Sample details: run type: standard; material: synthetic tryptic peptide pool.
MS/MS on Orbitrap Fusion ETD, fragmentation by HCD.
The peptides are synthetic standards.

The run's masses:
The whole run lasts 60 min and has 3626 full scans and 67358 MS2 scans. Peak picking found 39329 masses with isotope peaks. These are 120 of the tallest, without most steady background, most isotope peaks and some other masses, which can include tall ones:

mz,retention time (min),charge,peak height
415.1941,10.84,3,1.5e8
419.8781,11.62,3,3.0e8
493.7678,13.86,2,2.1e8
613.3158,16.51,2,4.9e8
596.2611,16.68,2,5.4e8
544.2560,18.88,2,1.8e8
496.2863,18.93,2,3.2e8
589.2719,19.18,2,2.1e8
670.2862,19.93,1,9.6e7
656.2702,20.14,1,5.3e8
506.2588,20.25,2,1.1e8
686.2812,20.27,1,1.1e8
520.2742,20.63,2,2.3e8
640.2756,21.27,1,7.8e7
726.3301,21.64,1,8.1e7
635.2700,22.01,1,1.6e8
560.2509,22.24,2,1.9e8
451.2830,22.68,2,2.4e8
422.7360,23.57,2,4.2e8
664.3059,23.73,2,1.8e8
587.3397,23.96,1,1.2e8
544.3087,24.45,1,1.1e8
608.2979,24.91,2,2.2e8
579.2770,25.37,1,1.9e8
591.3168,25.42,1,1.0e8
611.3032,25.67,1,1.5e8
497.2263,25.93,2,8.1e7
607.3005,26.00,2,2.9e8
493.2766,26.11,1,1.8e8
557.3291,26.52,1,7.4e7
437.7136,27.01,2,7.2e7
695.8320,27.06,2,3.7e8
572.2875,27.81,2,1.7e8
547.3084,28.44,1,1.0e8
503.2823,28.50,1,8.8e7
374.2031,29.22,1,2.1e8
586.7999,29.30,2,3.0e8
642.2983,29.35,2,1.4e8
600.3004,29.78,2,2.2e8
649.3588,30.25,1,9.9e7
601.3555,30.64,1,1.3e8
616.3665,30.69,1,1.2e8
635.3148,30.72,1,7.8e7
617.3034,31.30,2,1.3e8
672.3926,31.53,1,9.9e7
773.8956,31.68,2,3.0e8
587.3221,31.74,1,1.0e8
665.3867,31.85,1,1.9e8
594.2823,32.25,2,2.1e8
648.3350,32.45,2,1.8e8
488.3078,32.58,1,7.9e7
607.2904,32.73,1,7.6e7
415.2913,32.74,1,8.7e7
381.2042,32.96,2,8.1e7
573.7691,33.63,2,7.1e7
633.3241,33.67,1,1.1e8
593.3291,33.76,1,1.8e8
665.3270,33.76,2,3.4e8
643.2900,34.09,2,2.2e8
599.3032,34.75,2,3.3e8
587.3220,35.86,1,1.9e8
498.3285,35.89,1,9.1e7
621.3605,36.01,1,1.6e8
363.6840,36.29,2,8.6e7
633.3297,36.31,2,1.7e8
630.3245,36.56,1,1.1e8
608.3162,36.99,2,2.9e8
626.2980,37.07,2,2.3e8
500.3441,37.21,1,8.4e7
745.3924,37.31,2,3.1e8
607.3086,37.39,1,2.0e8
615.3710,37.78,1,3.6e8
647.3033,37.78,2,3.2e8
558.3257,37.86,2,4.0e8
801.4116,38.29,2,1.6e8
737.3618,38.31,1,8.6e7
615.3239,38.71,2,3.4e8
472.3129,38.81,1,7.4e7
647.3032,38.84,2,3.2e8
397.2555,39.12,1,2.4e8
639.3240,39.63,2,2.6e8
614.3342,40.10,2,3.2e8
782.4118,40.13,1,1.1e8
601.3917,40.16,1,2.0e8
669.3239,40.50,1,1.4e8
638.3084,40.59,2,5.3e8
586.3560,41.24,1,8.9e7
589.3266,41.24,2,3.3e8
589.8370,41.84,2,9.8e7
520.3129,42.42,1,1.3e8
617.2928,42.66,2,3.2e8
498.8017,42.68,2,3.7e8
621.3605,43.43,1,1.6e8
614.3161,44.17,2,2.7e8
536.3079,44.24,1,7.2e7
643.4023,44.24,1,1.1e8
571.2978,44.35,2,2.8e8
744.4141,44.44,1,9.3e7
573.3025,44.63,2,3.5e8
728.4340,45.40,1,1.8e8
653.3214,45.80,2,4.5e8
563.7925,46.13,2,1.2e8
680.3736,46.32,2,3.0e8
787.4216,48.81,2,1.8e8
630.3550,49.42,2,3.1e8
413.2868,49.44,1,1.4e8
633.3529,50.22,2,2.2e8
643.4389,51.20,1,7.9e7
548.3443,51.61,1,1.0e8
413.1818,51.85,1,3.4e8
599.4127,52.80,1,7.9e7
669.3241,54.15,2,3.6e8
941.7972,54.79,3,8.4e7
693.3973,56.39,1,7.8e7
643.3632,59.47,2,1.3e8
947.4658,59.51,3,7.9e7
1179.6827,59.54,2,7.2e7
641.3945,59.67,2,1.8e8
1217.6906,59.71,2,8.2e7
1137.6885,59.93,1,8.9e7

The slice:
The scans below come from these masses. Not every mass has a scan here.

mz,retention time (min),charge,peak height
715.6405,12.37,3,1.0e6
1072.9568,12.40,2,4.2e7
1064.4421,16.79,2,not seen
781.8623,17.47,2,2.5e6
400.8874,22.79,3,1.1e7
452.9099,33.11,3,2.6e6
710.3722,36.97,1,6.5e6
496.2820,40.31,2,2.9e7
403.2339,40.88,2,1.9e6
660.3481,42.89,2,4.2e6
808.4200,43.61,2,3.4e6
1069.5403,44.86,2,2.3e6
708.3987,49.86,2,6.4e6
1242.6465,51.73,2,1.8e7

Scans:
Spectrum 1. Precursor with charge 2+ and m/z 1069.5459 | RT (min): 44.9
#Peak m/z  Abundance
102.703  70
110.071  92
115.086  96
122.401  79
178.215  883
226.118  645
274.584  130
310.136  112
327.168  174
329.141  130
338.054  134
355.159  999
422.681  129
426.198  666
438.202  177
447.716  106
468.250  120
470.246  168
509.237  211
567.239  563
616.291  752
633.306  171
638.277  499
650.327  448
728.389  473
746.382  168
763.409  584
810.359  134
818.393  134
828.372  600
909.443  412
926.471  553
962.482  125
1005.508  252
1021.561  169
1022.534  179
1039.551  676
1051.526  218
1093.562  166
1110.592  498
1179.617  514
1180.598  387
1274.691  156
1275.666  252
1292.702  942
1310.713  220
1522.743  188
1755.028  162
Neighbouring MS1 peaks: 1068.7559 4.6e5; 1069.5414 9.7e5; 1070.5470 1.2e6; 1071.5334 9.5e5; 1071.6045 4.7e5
Peptide matches:
1. QAEIAHLYIASLPDPQEATA (high)
Fragment assignments: 110.071 [immonium H]; 226.118 [internal PQ]; 310.136 [internal PDP]; 329.141 [b3]; 355.159 [internal PQE]; 426.198 [internal PQEA]; 438.202 [internal PDPQ]; 567.239 [internal PDPQE]; 616.291 [y6]; 633.306 [b6-NH3]; 638.277 [internal PDPQEA]; 650.327 [b6]; 746.382 [b7-NH3]; 763.409 [b7]; 810.359 [y8-H2O]; 828.372 [y8]; 909.443 [b8-NH3]; 926.471 [b8]; 1005.508 [y19++]; 1022.534 [b9-NH3]; 1039.551 [b9]; 1093.562 [b10-NH3]; 1110.592 [b10]; 1179.617 [b11-H2O]; 1180.598 [b11-NH3]; 1292.702 [b12-H2O]; 1310.713 [b12]

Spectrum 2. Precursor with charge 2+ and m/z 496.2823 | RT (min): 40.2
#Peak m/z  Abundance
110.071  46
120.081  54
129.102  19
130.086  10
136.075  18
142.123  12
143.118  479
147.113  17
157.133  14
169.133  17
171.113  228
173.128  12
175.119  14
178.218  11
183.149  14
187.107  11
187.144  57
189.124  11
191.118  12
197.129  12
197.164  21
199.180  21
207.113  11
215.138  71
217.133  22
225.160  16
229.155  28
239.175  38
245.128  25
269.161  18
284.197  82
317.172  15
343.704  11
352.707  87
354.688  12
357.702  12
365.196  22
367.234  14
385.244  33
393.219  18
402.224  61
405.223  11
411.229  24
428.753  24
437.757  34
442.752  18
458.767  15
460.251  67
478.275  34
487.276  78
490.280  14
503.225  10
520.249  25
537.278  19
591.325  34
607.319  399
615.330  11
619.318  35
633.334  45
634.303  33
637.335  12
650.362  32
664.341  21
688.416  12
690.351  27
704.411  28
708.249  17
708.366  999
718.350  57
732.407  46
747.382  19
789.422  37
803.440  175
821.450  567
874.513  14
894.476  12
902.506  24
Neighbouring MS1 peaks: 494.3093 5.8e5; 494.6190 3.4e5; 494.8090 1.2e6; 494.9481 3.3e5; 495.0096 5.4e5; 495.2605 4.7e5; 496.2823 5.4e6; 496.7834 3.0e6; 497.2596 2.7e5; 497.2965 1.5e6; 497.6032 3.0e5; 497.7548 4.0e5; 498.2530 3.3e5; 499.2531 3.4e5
Peptide matches:
1. GLLTFRDVA (very high)
Fragment assignments: 120.081 [immonium F]; 143.118 [a2]; 171.113 [b2]; 187.144 [internal LT-CO]; 189.124 [y2]; 197.129 [internal LT-H2O]; 215.138 [internal LT]; 284.197 [b3]; 354.688 [y6++]; 367.234 [b4-H2O]; 385.244 [b4]; 393.219 [b7-H2O++]; 402.224 [b7++]; 405.223 [internal TFR]; 411.229 [y7++]; 442.752 [b8-H2O++]; 458.767 [y8-H2O++]; 460.251 [y4]; 487.276 [precursor-H2O++]; 520.249 [internal TFRD]; 607.319 [y5]; 688.416 [b6]; 690.351 [y6-H2O]; 708.366 [y6]; 803.440 [b7]; 821.450 [y7]; 874.513 [a8]; 902.506 [b8]

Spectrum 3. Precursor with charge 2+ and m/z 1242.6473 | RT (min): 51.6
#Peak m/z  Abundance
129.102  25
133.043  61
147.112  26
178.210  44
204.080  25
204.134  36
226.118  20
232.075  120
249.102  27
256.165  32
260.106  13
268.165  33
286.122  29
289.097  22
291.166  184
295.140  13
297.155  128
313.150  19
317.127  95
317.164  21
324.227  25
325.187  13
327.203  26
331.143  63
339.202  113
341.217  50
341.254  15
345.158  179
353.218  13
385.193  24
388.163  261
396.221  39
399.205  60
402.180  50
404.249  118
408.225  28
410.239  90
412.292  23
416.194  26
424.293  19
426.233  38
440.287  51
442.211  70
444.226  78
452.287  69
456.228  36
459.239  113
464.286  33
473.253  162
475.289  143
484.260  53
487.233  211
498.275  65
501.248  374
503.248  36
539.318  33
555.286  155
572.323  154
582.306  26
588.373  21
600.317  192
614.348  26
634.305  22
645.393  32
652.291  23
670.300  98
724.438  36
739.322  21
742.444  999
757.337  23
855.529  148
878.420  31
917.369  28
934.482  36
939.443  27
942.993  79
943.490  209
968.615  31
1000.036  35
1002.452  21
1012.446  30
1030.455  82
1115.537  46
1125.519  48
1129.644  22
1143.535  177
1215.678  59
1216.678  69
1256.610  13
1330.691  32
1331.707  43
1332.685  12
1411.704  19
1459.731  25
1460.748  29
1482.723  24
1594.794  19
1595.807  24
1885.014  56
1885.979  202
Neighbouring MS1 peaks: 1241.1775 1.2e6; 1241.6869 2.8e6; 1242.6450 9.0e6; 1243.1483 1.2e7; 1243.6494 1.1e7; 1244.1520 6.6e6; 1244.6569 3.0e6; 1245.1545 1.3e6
Peptide matches:
1. VGVC[Carbamidomethyl]ALPGGTLEDSC[Carbamidomethyl]LLPGLAISGK (very high)
Fragment assignments: 129.102 [a2]; 133.043 [immonium C(cam)]; 147.112 [y1]; 204.134 [y2]; 256.165 [b3]; 268.165 [internal LPG]; 291.166 [y3]; 313.150 [internal PGGT]; 317.127 [internal GVC[Carbamidomethyl]]; 324.227 [internal LLP]; 325.187 [internal LPGG]; 331.143 [internal VC[Carbamidomethyl]A]; 339.202 [internal ALPG]; 345.158 [internal C[Carbamidomethyl]AL]; 388.163 [internal GVC[Carbamidomethyl]A]; 404.249 [y4]; 416.194 [b4]; 426.233 [internal PGGTL]; 442.211 [internal C[Carbamidomethyl]ALP]; 444.226 [internal VC[Carbamidomethyl]AL]; 452.287 [internal PGLAI]; 459.239 [a5]; 475.289 [y5]; 484.260 [internal C[Carbamidomethyl]LLP]; 487.233 [b5]; 539.318 [internal PGLAIS]; 572.323 [a6]; 582.306 [b6-H2O]; 588.373 [y6]; 600.317 [b6]; 645.393 [y7]; 724.438 [y8-H2O]; 742.444 [y8]; 855.529 [y9]; 934.482 [y19-NH3++]; 942.993 [y19++]; 968.615 [y10]; 1215.678 [y12]; 1216.678 [y12 13C]; 1330.691 [y13]; 1331.707 [y13 13C]; 1459.731 [y14]; 1460.748 [y14 13C]

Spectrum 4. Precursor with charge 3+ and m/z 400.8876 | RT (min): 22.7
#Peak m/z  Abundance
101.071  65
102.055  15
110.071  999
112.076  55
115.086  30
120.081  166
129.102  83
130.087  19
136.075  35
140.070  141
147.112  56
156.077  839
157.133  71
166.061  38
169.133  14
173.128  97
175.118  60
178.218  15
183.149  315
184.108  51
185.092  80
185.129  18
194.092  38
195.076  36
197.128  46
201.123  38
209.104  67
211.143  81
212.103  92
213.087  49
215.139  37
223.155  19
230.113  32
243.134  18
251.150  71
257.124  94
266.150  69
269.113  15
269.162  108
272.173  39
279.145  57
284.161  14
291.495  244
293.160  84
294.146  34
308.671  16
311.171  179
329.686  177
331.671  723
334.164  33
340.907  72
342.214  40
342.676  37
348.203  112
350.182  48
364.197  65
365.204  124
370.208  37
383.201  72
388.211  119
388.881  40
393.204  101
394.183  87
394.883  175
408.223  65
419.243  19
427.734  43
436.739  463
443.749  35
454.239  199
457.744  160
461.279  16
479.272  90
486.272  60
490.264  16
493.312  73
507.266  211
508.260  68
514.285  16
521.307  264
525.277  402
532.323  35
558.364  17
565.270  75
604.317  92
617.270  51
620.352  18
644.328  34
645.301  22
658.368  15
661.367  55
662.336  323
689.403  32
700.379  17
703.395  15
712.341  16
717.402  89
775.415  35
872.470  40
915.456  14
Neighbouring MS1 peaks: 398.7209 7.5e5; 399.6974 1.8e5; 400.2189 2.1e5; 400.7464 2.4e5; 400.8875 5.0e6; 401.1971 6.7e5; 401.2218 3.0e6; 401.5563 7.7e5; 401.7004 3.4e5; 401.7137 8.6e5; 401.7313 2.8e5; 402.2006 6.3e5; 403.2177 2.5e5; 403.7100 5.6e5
Peptide matches:
1. QTVPIHAANLH (very high)
Fragment assignments: 101.071 [a1]; 110.071 [immonium H]; 156.077 [y1]; 169.133 [internal VP-CO]; 173.128 [internal TV-CO]; 183.149 [internal PI-CO]; 197.128 [internal VP]; 201.123 [internal TV]; 209.104 [internal HA]; 211.143 [internal PI]; 212.103 [b2-H2O]; 213.087 [b2-NH3]; 230.113 [b2]; 251.150 [y2-H2O]; 257.124 [internal AAN]; 269.162 [y2]; 291.495 [y8+++]; 311.171 [b3-H2O]; 329.686 [b6-H2O++]; 331.671 [y6++]; 348.203 [internal PIH]; 365.204 [b7-H2O++]; 370.208 [internal AANL]; 383.201 [y3]; 388.211 [y7++]; 394.183 [internal HAAN]; 394.883 [precursor-H2O+++]; 408.223 [b4-H2O]; 419.243 [internal PIHA]; 436.739 [y8++]; 454.239 [y4]; 457.744 [b9-H2O++]; 486.272 [y9++]; 514.285 [b10-H2O++]; 521.307 [b5-H2O]; 525.277 [y5]; 604.317 [internal PIHAAN]; 645.301 [y6-NH3]; 658.368 [b6-H2O]; 662.336 [y6]; 775.415 [y7]; 872.470 [y8]; 915.456 [b9-NH3]

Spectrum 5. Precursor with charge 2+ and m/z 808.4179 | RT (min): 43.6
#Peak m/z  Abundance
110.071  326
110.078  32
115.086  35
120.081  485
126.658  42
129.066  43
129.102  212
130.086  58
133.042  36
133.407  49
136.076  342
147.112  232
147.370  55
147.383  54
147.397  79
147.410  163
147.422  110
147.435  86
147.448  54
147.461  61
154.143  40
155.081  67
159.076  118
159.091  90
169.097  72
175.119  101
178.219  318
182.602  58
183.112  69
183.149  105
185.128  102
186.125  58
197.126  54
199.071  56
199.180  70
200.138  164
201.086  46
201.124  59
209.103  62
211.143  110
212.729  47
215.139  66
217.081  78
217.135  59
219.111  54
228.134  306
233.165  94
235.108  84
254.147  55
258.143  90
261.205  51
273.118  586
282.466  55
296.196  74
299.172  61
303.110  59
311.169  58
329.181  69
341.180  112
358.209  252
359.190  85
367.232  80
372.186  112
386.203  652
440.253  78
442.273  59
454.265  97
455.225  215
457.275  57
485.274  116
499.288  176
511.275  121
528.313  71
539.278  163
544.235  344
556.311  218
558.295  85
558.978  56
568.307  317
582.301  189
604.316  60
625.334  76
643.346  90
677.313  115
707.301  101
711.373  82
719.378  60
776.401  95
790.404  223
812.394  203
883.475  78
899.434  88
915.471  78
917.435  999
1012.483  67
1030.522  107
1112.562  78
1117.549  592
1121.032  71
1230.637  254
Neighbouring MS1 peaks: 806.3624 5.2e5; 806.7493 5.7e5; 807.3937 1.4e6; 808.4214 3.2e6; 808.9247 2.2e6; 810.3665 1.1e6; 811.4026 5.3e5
Peptide matches:
1. SANLISIPIYHATES (very high)
Fragment assignments: 110.071 [immonium H]; 136.076 [immonium Y]; 159.076 [b2]; 217.081 [y2-H2O]; 273.118 [b3]; 299.172 [internal ANL]; 358.209 [a4]; 386.203 [b4]; 499.288 [b5]; 544.235 [y5]; 568.307 [b6-H2O]; 582.301 [internal PIYHA]; 707.301 [y6]; 899.434 [y8-H2O]; 917.435 [y8]; 1030.522 [y9]; 1117.549 [y10]; 1230.637 [y11]

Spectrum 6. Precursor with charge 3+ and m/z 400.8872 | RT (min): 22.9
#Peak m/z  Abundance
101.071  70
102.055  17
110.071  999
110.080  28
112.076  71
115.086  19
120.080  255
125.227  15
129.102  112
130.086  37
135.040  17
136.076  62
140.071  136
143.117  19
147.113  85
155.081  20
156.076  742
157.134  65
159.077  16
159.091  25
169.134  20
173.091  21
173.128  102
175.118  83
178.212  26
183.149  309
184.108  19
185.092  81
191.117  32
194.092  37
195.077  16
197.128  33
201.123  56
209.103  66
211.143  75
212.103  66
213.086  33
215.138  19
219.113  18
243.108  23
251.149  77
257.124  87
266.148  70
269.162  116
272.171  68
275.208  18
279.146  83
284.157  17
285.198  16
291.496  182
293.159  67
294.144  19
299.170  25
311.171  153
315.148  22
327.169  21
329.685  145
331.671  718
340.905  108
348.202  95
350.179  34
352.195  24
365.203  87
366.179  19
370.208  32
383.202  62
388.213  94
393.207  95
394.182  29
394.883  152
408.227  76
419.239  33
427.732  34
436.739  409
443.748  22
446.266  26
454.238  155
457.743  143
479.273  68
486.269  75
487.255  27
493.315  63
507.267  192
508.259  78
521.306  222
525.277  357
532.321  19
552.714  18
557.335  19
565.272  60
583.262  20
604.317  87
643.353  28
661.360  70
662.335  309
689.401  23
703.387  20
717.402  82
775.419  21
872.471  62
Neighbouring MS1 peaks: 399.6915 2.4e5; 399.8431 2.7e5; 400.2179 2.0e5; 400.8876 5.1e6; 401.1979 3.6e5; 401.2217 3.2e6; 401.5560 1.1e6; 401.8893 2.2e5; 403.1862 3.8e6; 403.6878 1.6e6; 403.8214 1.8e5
The same precursor as scan 4 and at about the same time. Recurring here: scan 4's y6, y6++, y7, y7++, y8, y8++, y8+++ and y9++.
Peptide matches:
1. QTVPIHAANLH (very high)
Fragment assignments: 101.071 [a1]; 110.071 [immonium H]; 156.076 [y1]; 169.134 [internal VP-CO]; 173.128 [internal TV-CO]; 183.149 [internal PI-CO]; 197.128 [internal VP]; 201.123 [internal TV]; 209.103 [internal HA]; 211.143 [internal PI]; 212.103 [b2-H2O]; 213.086 [b2-NH3]; 219.113 [y4-NH3++]; 251.149 [y2-H2O]; 257.124 [internal AAN]; 269.162 [y2]; 291.496 [y8+++]; 299.170 [internal ANL]; 311.171 [b3-H2O]; 329.685 [b6-H2O++]; 331.671 [y6++]; 348.202 [internal PIH]; 365.203 [b7-H2O++]; 366.179 [y3-NH3]; 370.208 [internal AANL]; 383.202 [y3]; 388.213 [y7++]; 394.182 [internal HAAN]; 394.883 [precursor-H2O+++]; 408.227 [b4-H2O]; 419.239 [internal PIHA]; 436.739 [y8++]; 454.238 [y4]; 457.743 [b9-H2O++]; 486.269 [y9++]; 521.306 [b5-H2O]; 525.277 [y5]; 604.317 [internal PIHAAN]; 662.335 [y6]; 775.419 [y7]; 872.471 [y8]

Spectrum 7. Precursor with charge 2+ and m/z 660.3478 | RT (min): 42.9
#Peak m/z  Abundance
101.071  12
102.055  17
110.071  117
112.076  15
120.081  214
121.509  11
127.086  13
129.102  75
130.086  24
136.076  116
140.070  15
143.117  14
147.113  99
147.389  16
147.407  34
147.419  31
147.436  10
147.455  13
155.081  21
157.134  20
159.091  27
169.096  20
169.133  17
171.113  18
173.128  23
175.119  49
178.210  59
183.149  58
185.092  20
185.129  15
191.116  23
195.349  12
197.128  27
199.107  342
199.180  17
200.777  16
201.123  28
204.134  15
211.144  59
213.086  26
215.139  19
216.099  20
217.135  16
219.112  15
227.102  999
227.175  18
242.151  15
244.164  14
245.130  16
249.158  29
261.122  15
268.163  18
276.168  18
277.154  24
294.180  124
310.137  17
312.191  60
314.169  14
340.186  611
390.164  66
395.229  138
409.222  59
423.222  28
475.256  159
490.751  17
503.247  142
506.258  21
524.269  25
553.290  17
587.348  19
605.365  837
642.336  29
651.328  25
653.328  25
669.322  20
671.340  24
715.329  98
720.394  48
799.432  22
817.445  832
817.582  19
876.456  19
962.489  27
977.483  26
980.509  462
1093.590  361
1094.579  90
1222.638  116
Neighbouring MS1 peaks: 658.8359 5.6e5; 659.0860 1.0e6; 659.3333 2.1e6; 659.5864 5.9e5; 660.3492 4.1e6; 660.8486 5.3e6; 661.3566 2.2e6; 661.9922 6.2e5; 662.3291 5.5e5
Peptide matches:
1. PEIYPDPLTFK (very high)
Fragment assignments: 102.055 [immonium E]; 120.081 [immonium F]; 129.102 [y1-H2O]; 130.086 [y1-NH3]; 136.076 [immonium Y]; 147.113 [y1]; 183.149 [internal PL-CO]; 185.092 [internal PD-CO]; 197.128 [internal LT-H2O]; 199.107 [a2]; 211.144 [internal PL]; 213.086 [internal PD]; 215.139 [internal LT]; 227.102 [b2]; 261.122 [internal YP]; 276.168 [y2-H2O]; 277.154 [y2-NH3]; 294.180 [y2]; 310.137 [internal PDP]; 312.191 [a3]; 340.186 [b3]; 395.229 [y3]; 409.222 [y7++]; 423.222 [internal PDPL]; 475.256 [a4]; 503.247 [b4]; 524.269 [internal PDPLT]; 587.348 [y5-H2O]; 605.365 [y5]; 671.340 [internal PDPLTF]; 715.329 [b6]; 720.394 [y6]; 799.432 [y7-H2O]; 817.445 [y7]; 962.489 [y8-H2O]; 980.509 [y8]; 1093.590 [y9]; 1094.579 [y9 13C]; 1222.638 [y10]

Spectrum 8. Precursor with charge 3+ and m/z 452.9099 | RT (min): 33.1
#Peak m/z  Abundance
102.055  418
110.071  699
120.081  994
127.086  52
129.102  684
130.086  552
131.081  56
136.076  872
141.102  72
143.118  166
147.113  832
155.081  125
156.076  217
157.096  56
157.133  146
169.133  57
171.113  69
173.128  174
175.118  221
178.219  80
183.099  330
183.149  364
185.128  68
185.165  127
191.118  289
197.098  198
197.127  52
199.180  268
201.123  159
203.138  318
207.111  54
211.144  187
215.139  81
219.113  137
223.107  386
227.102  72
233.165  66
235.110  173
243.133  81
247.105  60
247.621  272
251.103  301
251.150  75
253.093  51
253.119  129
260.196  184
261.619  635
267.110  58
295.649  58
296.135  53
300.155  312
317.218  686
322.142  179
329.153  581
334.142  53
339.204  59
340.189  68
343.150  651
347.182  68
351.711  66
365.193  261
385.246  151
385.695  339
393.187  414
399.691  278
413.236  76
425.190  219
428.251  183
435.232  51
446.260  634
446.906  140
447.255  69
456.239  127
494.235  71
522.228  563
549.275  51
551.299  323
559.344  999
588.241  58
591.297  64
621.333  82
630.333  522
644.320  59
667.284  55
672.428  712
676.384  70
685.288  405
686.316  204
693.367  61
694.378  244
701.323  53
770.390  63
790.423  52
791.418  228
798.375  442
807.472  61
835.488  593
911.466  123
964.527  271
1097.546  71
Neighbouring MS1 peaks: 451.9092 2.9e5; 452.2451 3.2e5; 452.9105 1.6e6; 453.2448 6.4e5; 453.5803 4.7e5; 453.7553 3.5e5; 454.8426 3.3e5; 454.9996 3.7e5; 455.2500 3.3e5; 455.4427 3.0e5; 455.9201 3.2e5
Peptide matches:
1. FIAGLGLYGSSSGK (very low)
2. SPASTAALRTTPSP (very low)
The evidence is split between these peptides.
Fragment assignments, assuming the first: 120.081 [immonium F]; 129.102 [y1-H2O]; 130.086 [y1-NH3]; 136.076 [immonium Y]; 147.113 [y1]; 233.165 [a2]; 253.119 [y6-NH3++]; 343.150 [y7++]; 399.691 [y8++]; 446.906 [precursor-H2O+++]; 447.255 [internal LGLY]; 559.344 [b6]; 667.284 [y7-H2O]; 672.428 [b7]; 798.375 [y8]; 807.472 [a8]; 835.488 [b8]

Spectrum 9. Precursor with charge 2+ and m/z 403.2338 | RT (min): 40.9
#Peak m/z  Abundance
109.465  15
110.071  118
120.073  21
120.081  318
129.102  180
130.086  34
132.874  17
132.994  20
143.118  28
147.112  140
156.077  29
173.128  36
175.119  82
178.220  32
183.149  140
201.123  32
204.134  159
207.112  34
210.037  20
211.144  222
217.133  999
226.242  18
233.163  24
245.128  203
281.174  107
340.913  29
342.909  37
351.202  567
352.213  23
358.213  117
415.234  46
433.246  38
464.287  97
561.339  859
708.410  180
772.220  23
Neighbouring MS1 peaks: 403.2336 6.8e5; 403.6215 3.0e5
Peptide matches: unassigned

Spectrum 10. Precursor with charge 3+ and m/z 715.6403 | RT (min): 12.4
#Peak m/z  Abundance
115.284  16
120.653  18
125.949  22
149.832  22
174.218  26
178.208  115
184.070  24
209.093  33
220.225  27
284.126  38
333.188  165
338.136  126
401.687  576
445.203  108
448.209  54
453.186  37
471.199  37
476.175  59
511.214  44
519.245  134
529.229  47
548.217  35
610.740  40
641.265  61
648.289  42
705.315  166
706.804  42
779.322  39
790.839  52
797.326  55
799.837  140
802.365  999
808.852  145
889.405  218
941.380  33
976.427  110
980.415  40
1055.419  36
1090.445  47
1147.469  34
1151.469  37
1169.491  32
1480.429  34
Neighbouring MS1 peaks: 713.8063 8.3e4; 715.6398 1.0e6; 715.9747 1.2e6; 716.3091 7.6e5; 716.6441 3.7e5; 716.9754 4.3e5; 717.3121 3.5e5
Peptide matches:
1. QPESSPGGGSGGGGGSSPGEADTGR (very high)
Fragment assignments: 209.093 [b2-NH3]; 284.126 [internal PGE]; 333.188 [y3]; 338.136 [b3-NH3]; 401.687 [y8++]; 445.203 [y9++]; 448.209 [y4]; 511.214 [b5-H2O]; 519.245 [y5]; 529.229 [b5]; 648.289 [y6]; 705.315 [y7]; 779.322 [b9-H2O]; 797.326 [b9]; 799.837 [y20-H2O++]; 802.365 [y8]; 808.852 [y20++]; 889.405 [y9]; 941.380 [b11]; 976.427 [y10]; 980.415 [b12-H2O]; 1055.419 [b13]; 1090.445 [y12]; 1147.469 [y13]; 1151.469 [b15-H2O]; 1169.491 [b15]

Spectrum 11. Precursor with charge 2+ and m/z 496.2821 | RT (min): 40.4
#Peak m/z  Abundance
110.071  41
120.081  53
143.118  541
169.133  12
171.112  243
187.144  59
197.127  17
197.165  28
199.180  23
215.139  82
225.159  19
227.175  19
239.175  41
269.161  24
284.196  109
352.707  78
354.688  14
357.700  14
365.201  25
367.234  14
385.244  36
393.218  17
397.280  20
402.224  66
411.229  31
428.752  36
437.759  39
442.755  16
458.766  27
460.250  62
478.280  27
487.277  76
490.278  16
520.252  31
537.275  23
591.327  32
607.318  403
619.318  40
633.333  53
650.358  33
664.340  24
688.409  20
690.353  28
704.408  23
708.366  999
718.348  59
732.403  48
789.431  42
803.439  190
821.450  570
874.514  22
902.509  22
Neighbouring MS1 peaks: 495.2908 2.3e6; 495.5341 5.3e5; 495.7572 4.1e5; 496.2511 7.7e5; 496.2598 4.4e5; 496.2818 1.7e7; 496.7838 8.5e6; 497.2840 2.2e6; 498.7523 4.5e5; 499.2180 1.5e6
Same precursor as scan 2 and at about the same time. Shared peaks include that scan's b7++, b8, y4, y5, y6, y6++, y7 and y7++.
Peptide matches:
1. GLLTFRDVA (very high)
Fragment assignments: 120.081 [immonium F]; 143.118 [a2]; 171.112 [b2]; 187.144 [internal LT-CO]; 197.127 [internal LT-H2O]; 199.180 [internal LL-CO]; 215.139 [internal LT]; 227.175 [internal LL]; 284.196 [b3]; 354.688 [y6++]; 367.234 [b4-H2O]; 385.244 [b4]; 393.218 [b7-H2O++]; 402.224 [b7++]; 411.229 [y7++]; 442.755 [b8-H2O++]; 458.766 [y8-H2O++]; 460.250 [y4]; 487.277 [precursor-H2O++]; 520.252 [internal TFRD]; 607.318 [y5]; 688.409 [b6]; 690.353 [y6-H2O]; 708.366 [y6]; 803.439 [b7]; 821.450 [y7]; 874.514 [a8]; 902.509 [b8]

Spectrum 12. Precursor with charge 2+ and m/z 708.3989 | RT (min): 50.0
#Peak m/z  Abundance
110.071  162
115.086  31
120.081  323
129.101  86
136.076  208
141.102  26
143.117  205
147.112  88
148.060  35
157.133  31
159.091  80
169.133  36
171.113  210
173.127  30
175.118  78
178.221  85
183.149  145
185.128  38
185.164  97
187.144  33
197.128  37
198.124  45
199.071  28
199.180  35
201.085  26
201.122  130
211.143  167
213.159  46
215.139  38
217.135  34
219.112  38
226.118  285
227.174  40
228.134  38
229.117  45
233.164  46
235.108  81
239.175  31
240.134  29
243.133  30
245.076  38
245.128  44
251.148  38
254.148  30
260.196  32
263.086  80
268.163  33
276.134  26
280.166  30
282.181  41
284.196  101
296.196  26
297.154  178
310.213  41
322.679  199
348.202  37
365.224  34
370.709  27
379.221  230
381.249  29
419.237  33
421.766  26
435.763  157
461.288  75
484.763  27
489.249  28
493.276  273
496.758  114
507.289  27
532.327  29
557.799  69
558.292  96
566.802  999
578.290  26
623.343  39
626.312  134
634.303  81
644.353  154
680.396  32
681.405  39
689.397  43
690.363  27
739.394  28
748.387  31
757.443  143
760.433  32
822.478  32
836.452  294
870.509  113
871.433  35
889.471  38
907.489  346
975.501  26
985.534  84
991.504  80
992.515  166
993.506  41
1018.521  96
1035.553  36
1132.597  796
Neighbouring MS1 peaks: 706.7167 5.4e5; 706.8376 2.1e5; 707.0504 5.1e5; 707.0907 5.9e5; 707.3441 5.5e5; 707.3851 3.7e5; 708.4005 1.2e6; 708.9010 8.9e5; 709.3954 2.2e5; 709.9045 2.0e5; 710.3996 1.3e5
Peptide matches:
1. GIIPQAPLHLLDE (very high)
Fragment assignments: 110.071 [immonium H]; 143.117 [a2]; 148.060 [y1]; 171.113 [b2]; 183.149 [internal IP-CO]; 198.124 [internal PQ-CO]; 199.180 [internal II-CO]; 201.122 [internal LD-CO]; 211.143 [internal IP]; 226.118 [internal PQ]; 227.174 [internal II]; 229.117 [internal LD]; 245.076 [y2-H2O]; 251.148 [internal LH]; 263.086 [y2]; 282.181 [internal APL]; 284.196 [b3]; 297.154 [internal PQA]; 348.202 [internal PLH]; 381.249 [b4]; 419.237 [internal APLH]; 461.288 [internal PLHL]; 489.249 [y4]; 507.289 [internal PQAPL]; 557.799 [y10-H2O++]; 558.292 [y10-NH3++]; 566.802 [y10++]; 623.343 [y11++]; 626.312 [y5]; 644.353 [internal PQAPLH]; 689.397 [internal PLHLLD]; 739.394 [y6]; 836.452 [y7]; 889.471 [y8-H2O]; 907.489 [y8]; 1018.521 [y9-NH3]; 1035.553 [y9]; 1132.597 [y10]

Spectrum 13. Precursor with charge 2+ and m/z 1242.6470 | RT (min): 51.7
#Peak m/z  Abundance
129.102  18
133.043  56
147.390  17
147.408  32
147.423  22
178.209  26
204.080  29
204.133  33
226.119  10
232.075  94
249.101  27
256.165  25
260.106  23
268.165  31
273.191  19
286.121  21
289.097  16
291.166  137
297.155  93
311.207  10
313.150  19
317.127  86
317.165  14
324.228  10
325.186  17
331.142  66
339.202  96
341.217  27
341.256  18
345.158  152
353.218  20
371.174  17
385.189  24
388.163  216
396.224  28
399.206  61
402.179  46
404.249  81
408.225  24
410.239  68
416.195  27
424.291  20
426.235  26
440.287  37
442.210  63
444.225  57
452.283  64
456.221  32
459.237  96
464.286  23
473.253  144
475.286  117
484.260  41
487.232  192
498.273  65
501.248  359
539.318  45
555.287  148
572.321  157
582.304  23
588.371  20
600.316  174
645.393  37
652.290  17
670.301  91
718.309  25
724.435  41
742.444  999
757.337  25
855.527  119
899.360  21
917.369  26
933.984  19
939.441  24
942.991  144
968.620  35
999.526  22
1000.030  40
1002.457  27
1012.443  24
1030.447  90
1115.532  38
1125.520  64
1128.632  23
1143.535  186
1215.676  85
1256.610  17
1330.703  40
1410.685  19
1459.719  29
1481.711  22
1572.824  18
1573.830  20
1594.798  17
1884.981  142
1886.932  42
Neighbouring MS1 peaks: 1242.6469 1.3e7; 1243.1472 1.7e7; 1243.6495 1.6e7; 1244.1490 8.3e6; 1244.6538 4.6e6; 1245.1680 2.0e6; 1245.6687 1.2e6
The same precursor as scan 3 and at about the same time. Recurring here: scan 3's y6, y7, y8, y9, y10, y12, y13 and y19++.
Peptide matches:
1. VGVC[Carbamidomethyl]ALPGGTLEDSC[Carbamidomethyl]LLPGLAISGK (very high)
Fragment assignments: 129.102 [a2]; 133.043 [immonium C(cam)]; 204.080 [internal C[Carbamidomethyl]A-CO]; 204.133 [y2]; 232.075 [internal C[Carbamidomethyl]A]; 256.165 [b3]; 260.106 [internal VC[Carbamidomethyl]]; 268.165 [internal LPG]; 291.166 [y3]; 313.150 [internal PGGT]; 317.127 [internal GVC[Carbamidomethyl]]; 324.228 [internal LLP]; 325.186 [internal LPGG]; 331.142 [internal VC[Carbamidomethyl]A]; 339.202 [internal ALPG]; 345.158 [internal C[Carbamidomethyl]AL]; 388.163 [internal GVC[Carbamidomethyl]A]; 404.249 [y4]; 416.195 [b4]; 426.235 [internal PGGTL]; 442.210 [internal C[Carbamidomethyl]ALP]; 444.225 [internal VC[Carbamidomethyl]AL]; 452.283 [internal PGLAI]; 459.237 [a5]; 475.286 [y5]; 484.260 [internal C[Carbamidomethyl]LLP]; 487.232 [b5]; 539.318 [internal PGLAIS]; 572.321 [a6]; 582.304 [b6-H2O]; 588.371 [y6]; 600.316 [b6]; 645.393 [y7]; 724.435 [y8-H2O]; 742.444 [y8]; 855.527 [y9]; 933.984 [y19-H2O++]; 942.991 [y19++]; 968.620 [y10]; 999.526 [y20++]; 1000.030 [y20++ 13C]; 1128.632 [y11]; 1215.676 [y12]; 1330.703 [y13]; 1572.824 [y15]; 1573.830 [y15 13C]; 1884.981 [y19]

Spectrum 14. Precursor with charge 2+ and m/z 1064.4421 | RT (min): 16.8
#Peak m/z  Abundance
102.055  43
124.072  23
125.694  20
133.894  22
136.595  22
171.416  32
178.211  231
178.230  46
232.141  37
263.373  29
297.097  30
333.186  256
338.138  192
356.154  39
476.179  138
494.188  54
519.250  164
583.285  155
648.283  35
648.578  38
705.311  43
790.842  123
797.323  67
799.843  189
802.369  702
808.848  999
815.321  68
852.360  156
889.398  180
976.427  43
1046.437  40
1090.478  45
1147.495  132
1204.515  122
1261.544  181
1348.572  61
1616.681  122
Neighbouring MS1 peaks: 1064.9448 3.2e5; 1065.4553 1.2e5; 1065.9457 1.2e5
Against scan 10, the neutral mass is about 17.03 Da lighter. Recurring here: scan 10's y5, y6, y7, y8, y9, y10, y13 and y20++.
Peptide matches:
1. [Gln->pyro-Glu]-QPESSPGGGSGGGGGSSPGEADTGR (very high)
Fragment assignments: 102.055 [immonium E]; 232.141 [y2]; 333.186 [y3]; 338.138 [b3]; 356.154 [internal PGGGS]; 494.188 [b5-H2O]; 519.250 [y5]; 648.283 [y6]; 705.311 [y7]; 799.843 [y20-H2O++]; 802.369 [y8]; 808.848 [y20++]; 852.360 [y21++]; 889.398 [y9]; 976.427 [y10]; 1090.478 [y12]; 1147.495 [y13]; 1204.515 [y14]; 1261.544 [y15]; 1348.572 [y16]; 1616.681 [y20]

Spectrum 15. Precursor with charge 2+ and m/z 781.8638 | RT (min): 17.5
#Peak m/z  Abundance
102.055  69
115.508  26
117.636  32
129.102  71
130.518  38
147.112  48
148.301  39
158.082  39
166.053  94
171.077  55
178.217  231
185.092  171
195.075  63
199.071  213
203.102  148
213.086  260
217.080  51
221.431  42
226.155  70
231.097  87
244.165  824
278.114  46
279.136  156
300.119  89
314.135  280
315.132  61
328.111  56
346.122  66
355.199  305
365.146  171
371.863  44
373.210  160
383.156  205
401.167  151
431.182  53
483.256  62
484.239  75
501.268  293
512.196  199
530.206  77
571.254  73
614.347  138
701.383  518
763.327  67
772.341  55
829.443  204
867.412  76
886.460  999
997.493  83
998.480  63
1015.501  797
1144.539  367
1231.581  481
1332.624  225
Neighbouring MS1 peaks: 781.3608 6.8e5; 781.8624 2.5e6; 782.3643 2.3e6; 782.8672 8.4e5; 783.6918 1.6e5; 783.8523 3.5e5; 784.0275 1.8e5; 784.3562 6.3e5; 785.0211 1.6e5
Peptide matches:
1. ETTSEEGQSIQEPK (very high)
Fragment assignments: 102.055 [a1]; 129.102 [y1-H2O]; 147.112 [y1]; 199.071 [internal SE-H2O]; 203.102 [a2]; 213.086 [b2-H2O]; 217.080 [internal SE]; 226.155 [y2-H2O]; 231.097 [b2]; 244.165 [y2]; 314.135 [b3-H2O]; 315.132 [internal EGQ]; 328.111 [internal SEE-H2O]; 346.122 [internal SEE]; 355.199 [y3-H2O]; 373.210 [y3]; 401.167 [b4-H2O]; 483.256 [y4-H2O]; 484.239 [y4-NH3]; 501.268 [y4]; 530.206 [b5-H2O]; 614.347 [y5]; 701.383 [y6]; 829.443 [y7]; 886.460 [y8]; 997.493 [y9-H2O]; 998.480 [y9-NH3]; 1015.501 [y9]; 1144.539 [y10]; 1231.581 [y11]; 1332.624 [y12]

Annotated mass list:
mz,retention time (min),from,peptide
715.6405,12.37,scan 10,QPESSPGGGSGGGGGSSPGEADTGR
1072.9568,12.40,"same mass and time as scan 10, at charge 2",QPESSPGGGSGGGGGSSPGEADTGR
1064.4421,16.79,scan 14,[Gln->pyro-Glu]-QPESSPGGGSGGGGGSSPGEADTGR
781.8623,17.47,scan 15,ETTSEEGQSIQEPK
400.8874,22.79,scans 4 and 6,QTVPIHAANLH
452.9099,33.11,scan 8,FIAGLGLYGSSSGK (only a guess)
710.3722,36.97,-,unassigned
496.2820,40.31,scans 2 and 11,GLLTFRDVA
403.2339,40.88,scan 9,unassigned
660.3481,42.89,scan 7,PEIYPDPLTFK
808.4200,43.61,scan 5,SANLISIPIYHATES
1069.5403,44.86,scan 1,QAEIAHLYIASLPDPQEATA
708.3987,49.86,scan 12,GIIPQAPLHLLDE
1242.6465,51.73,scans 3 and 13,VGVC[Carbamidomethyl]ALPGGTLEDSC[Carbamidomethyl]LLPGLAISGK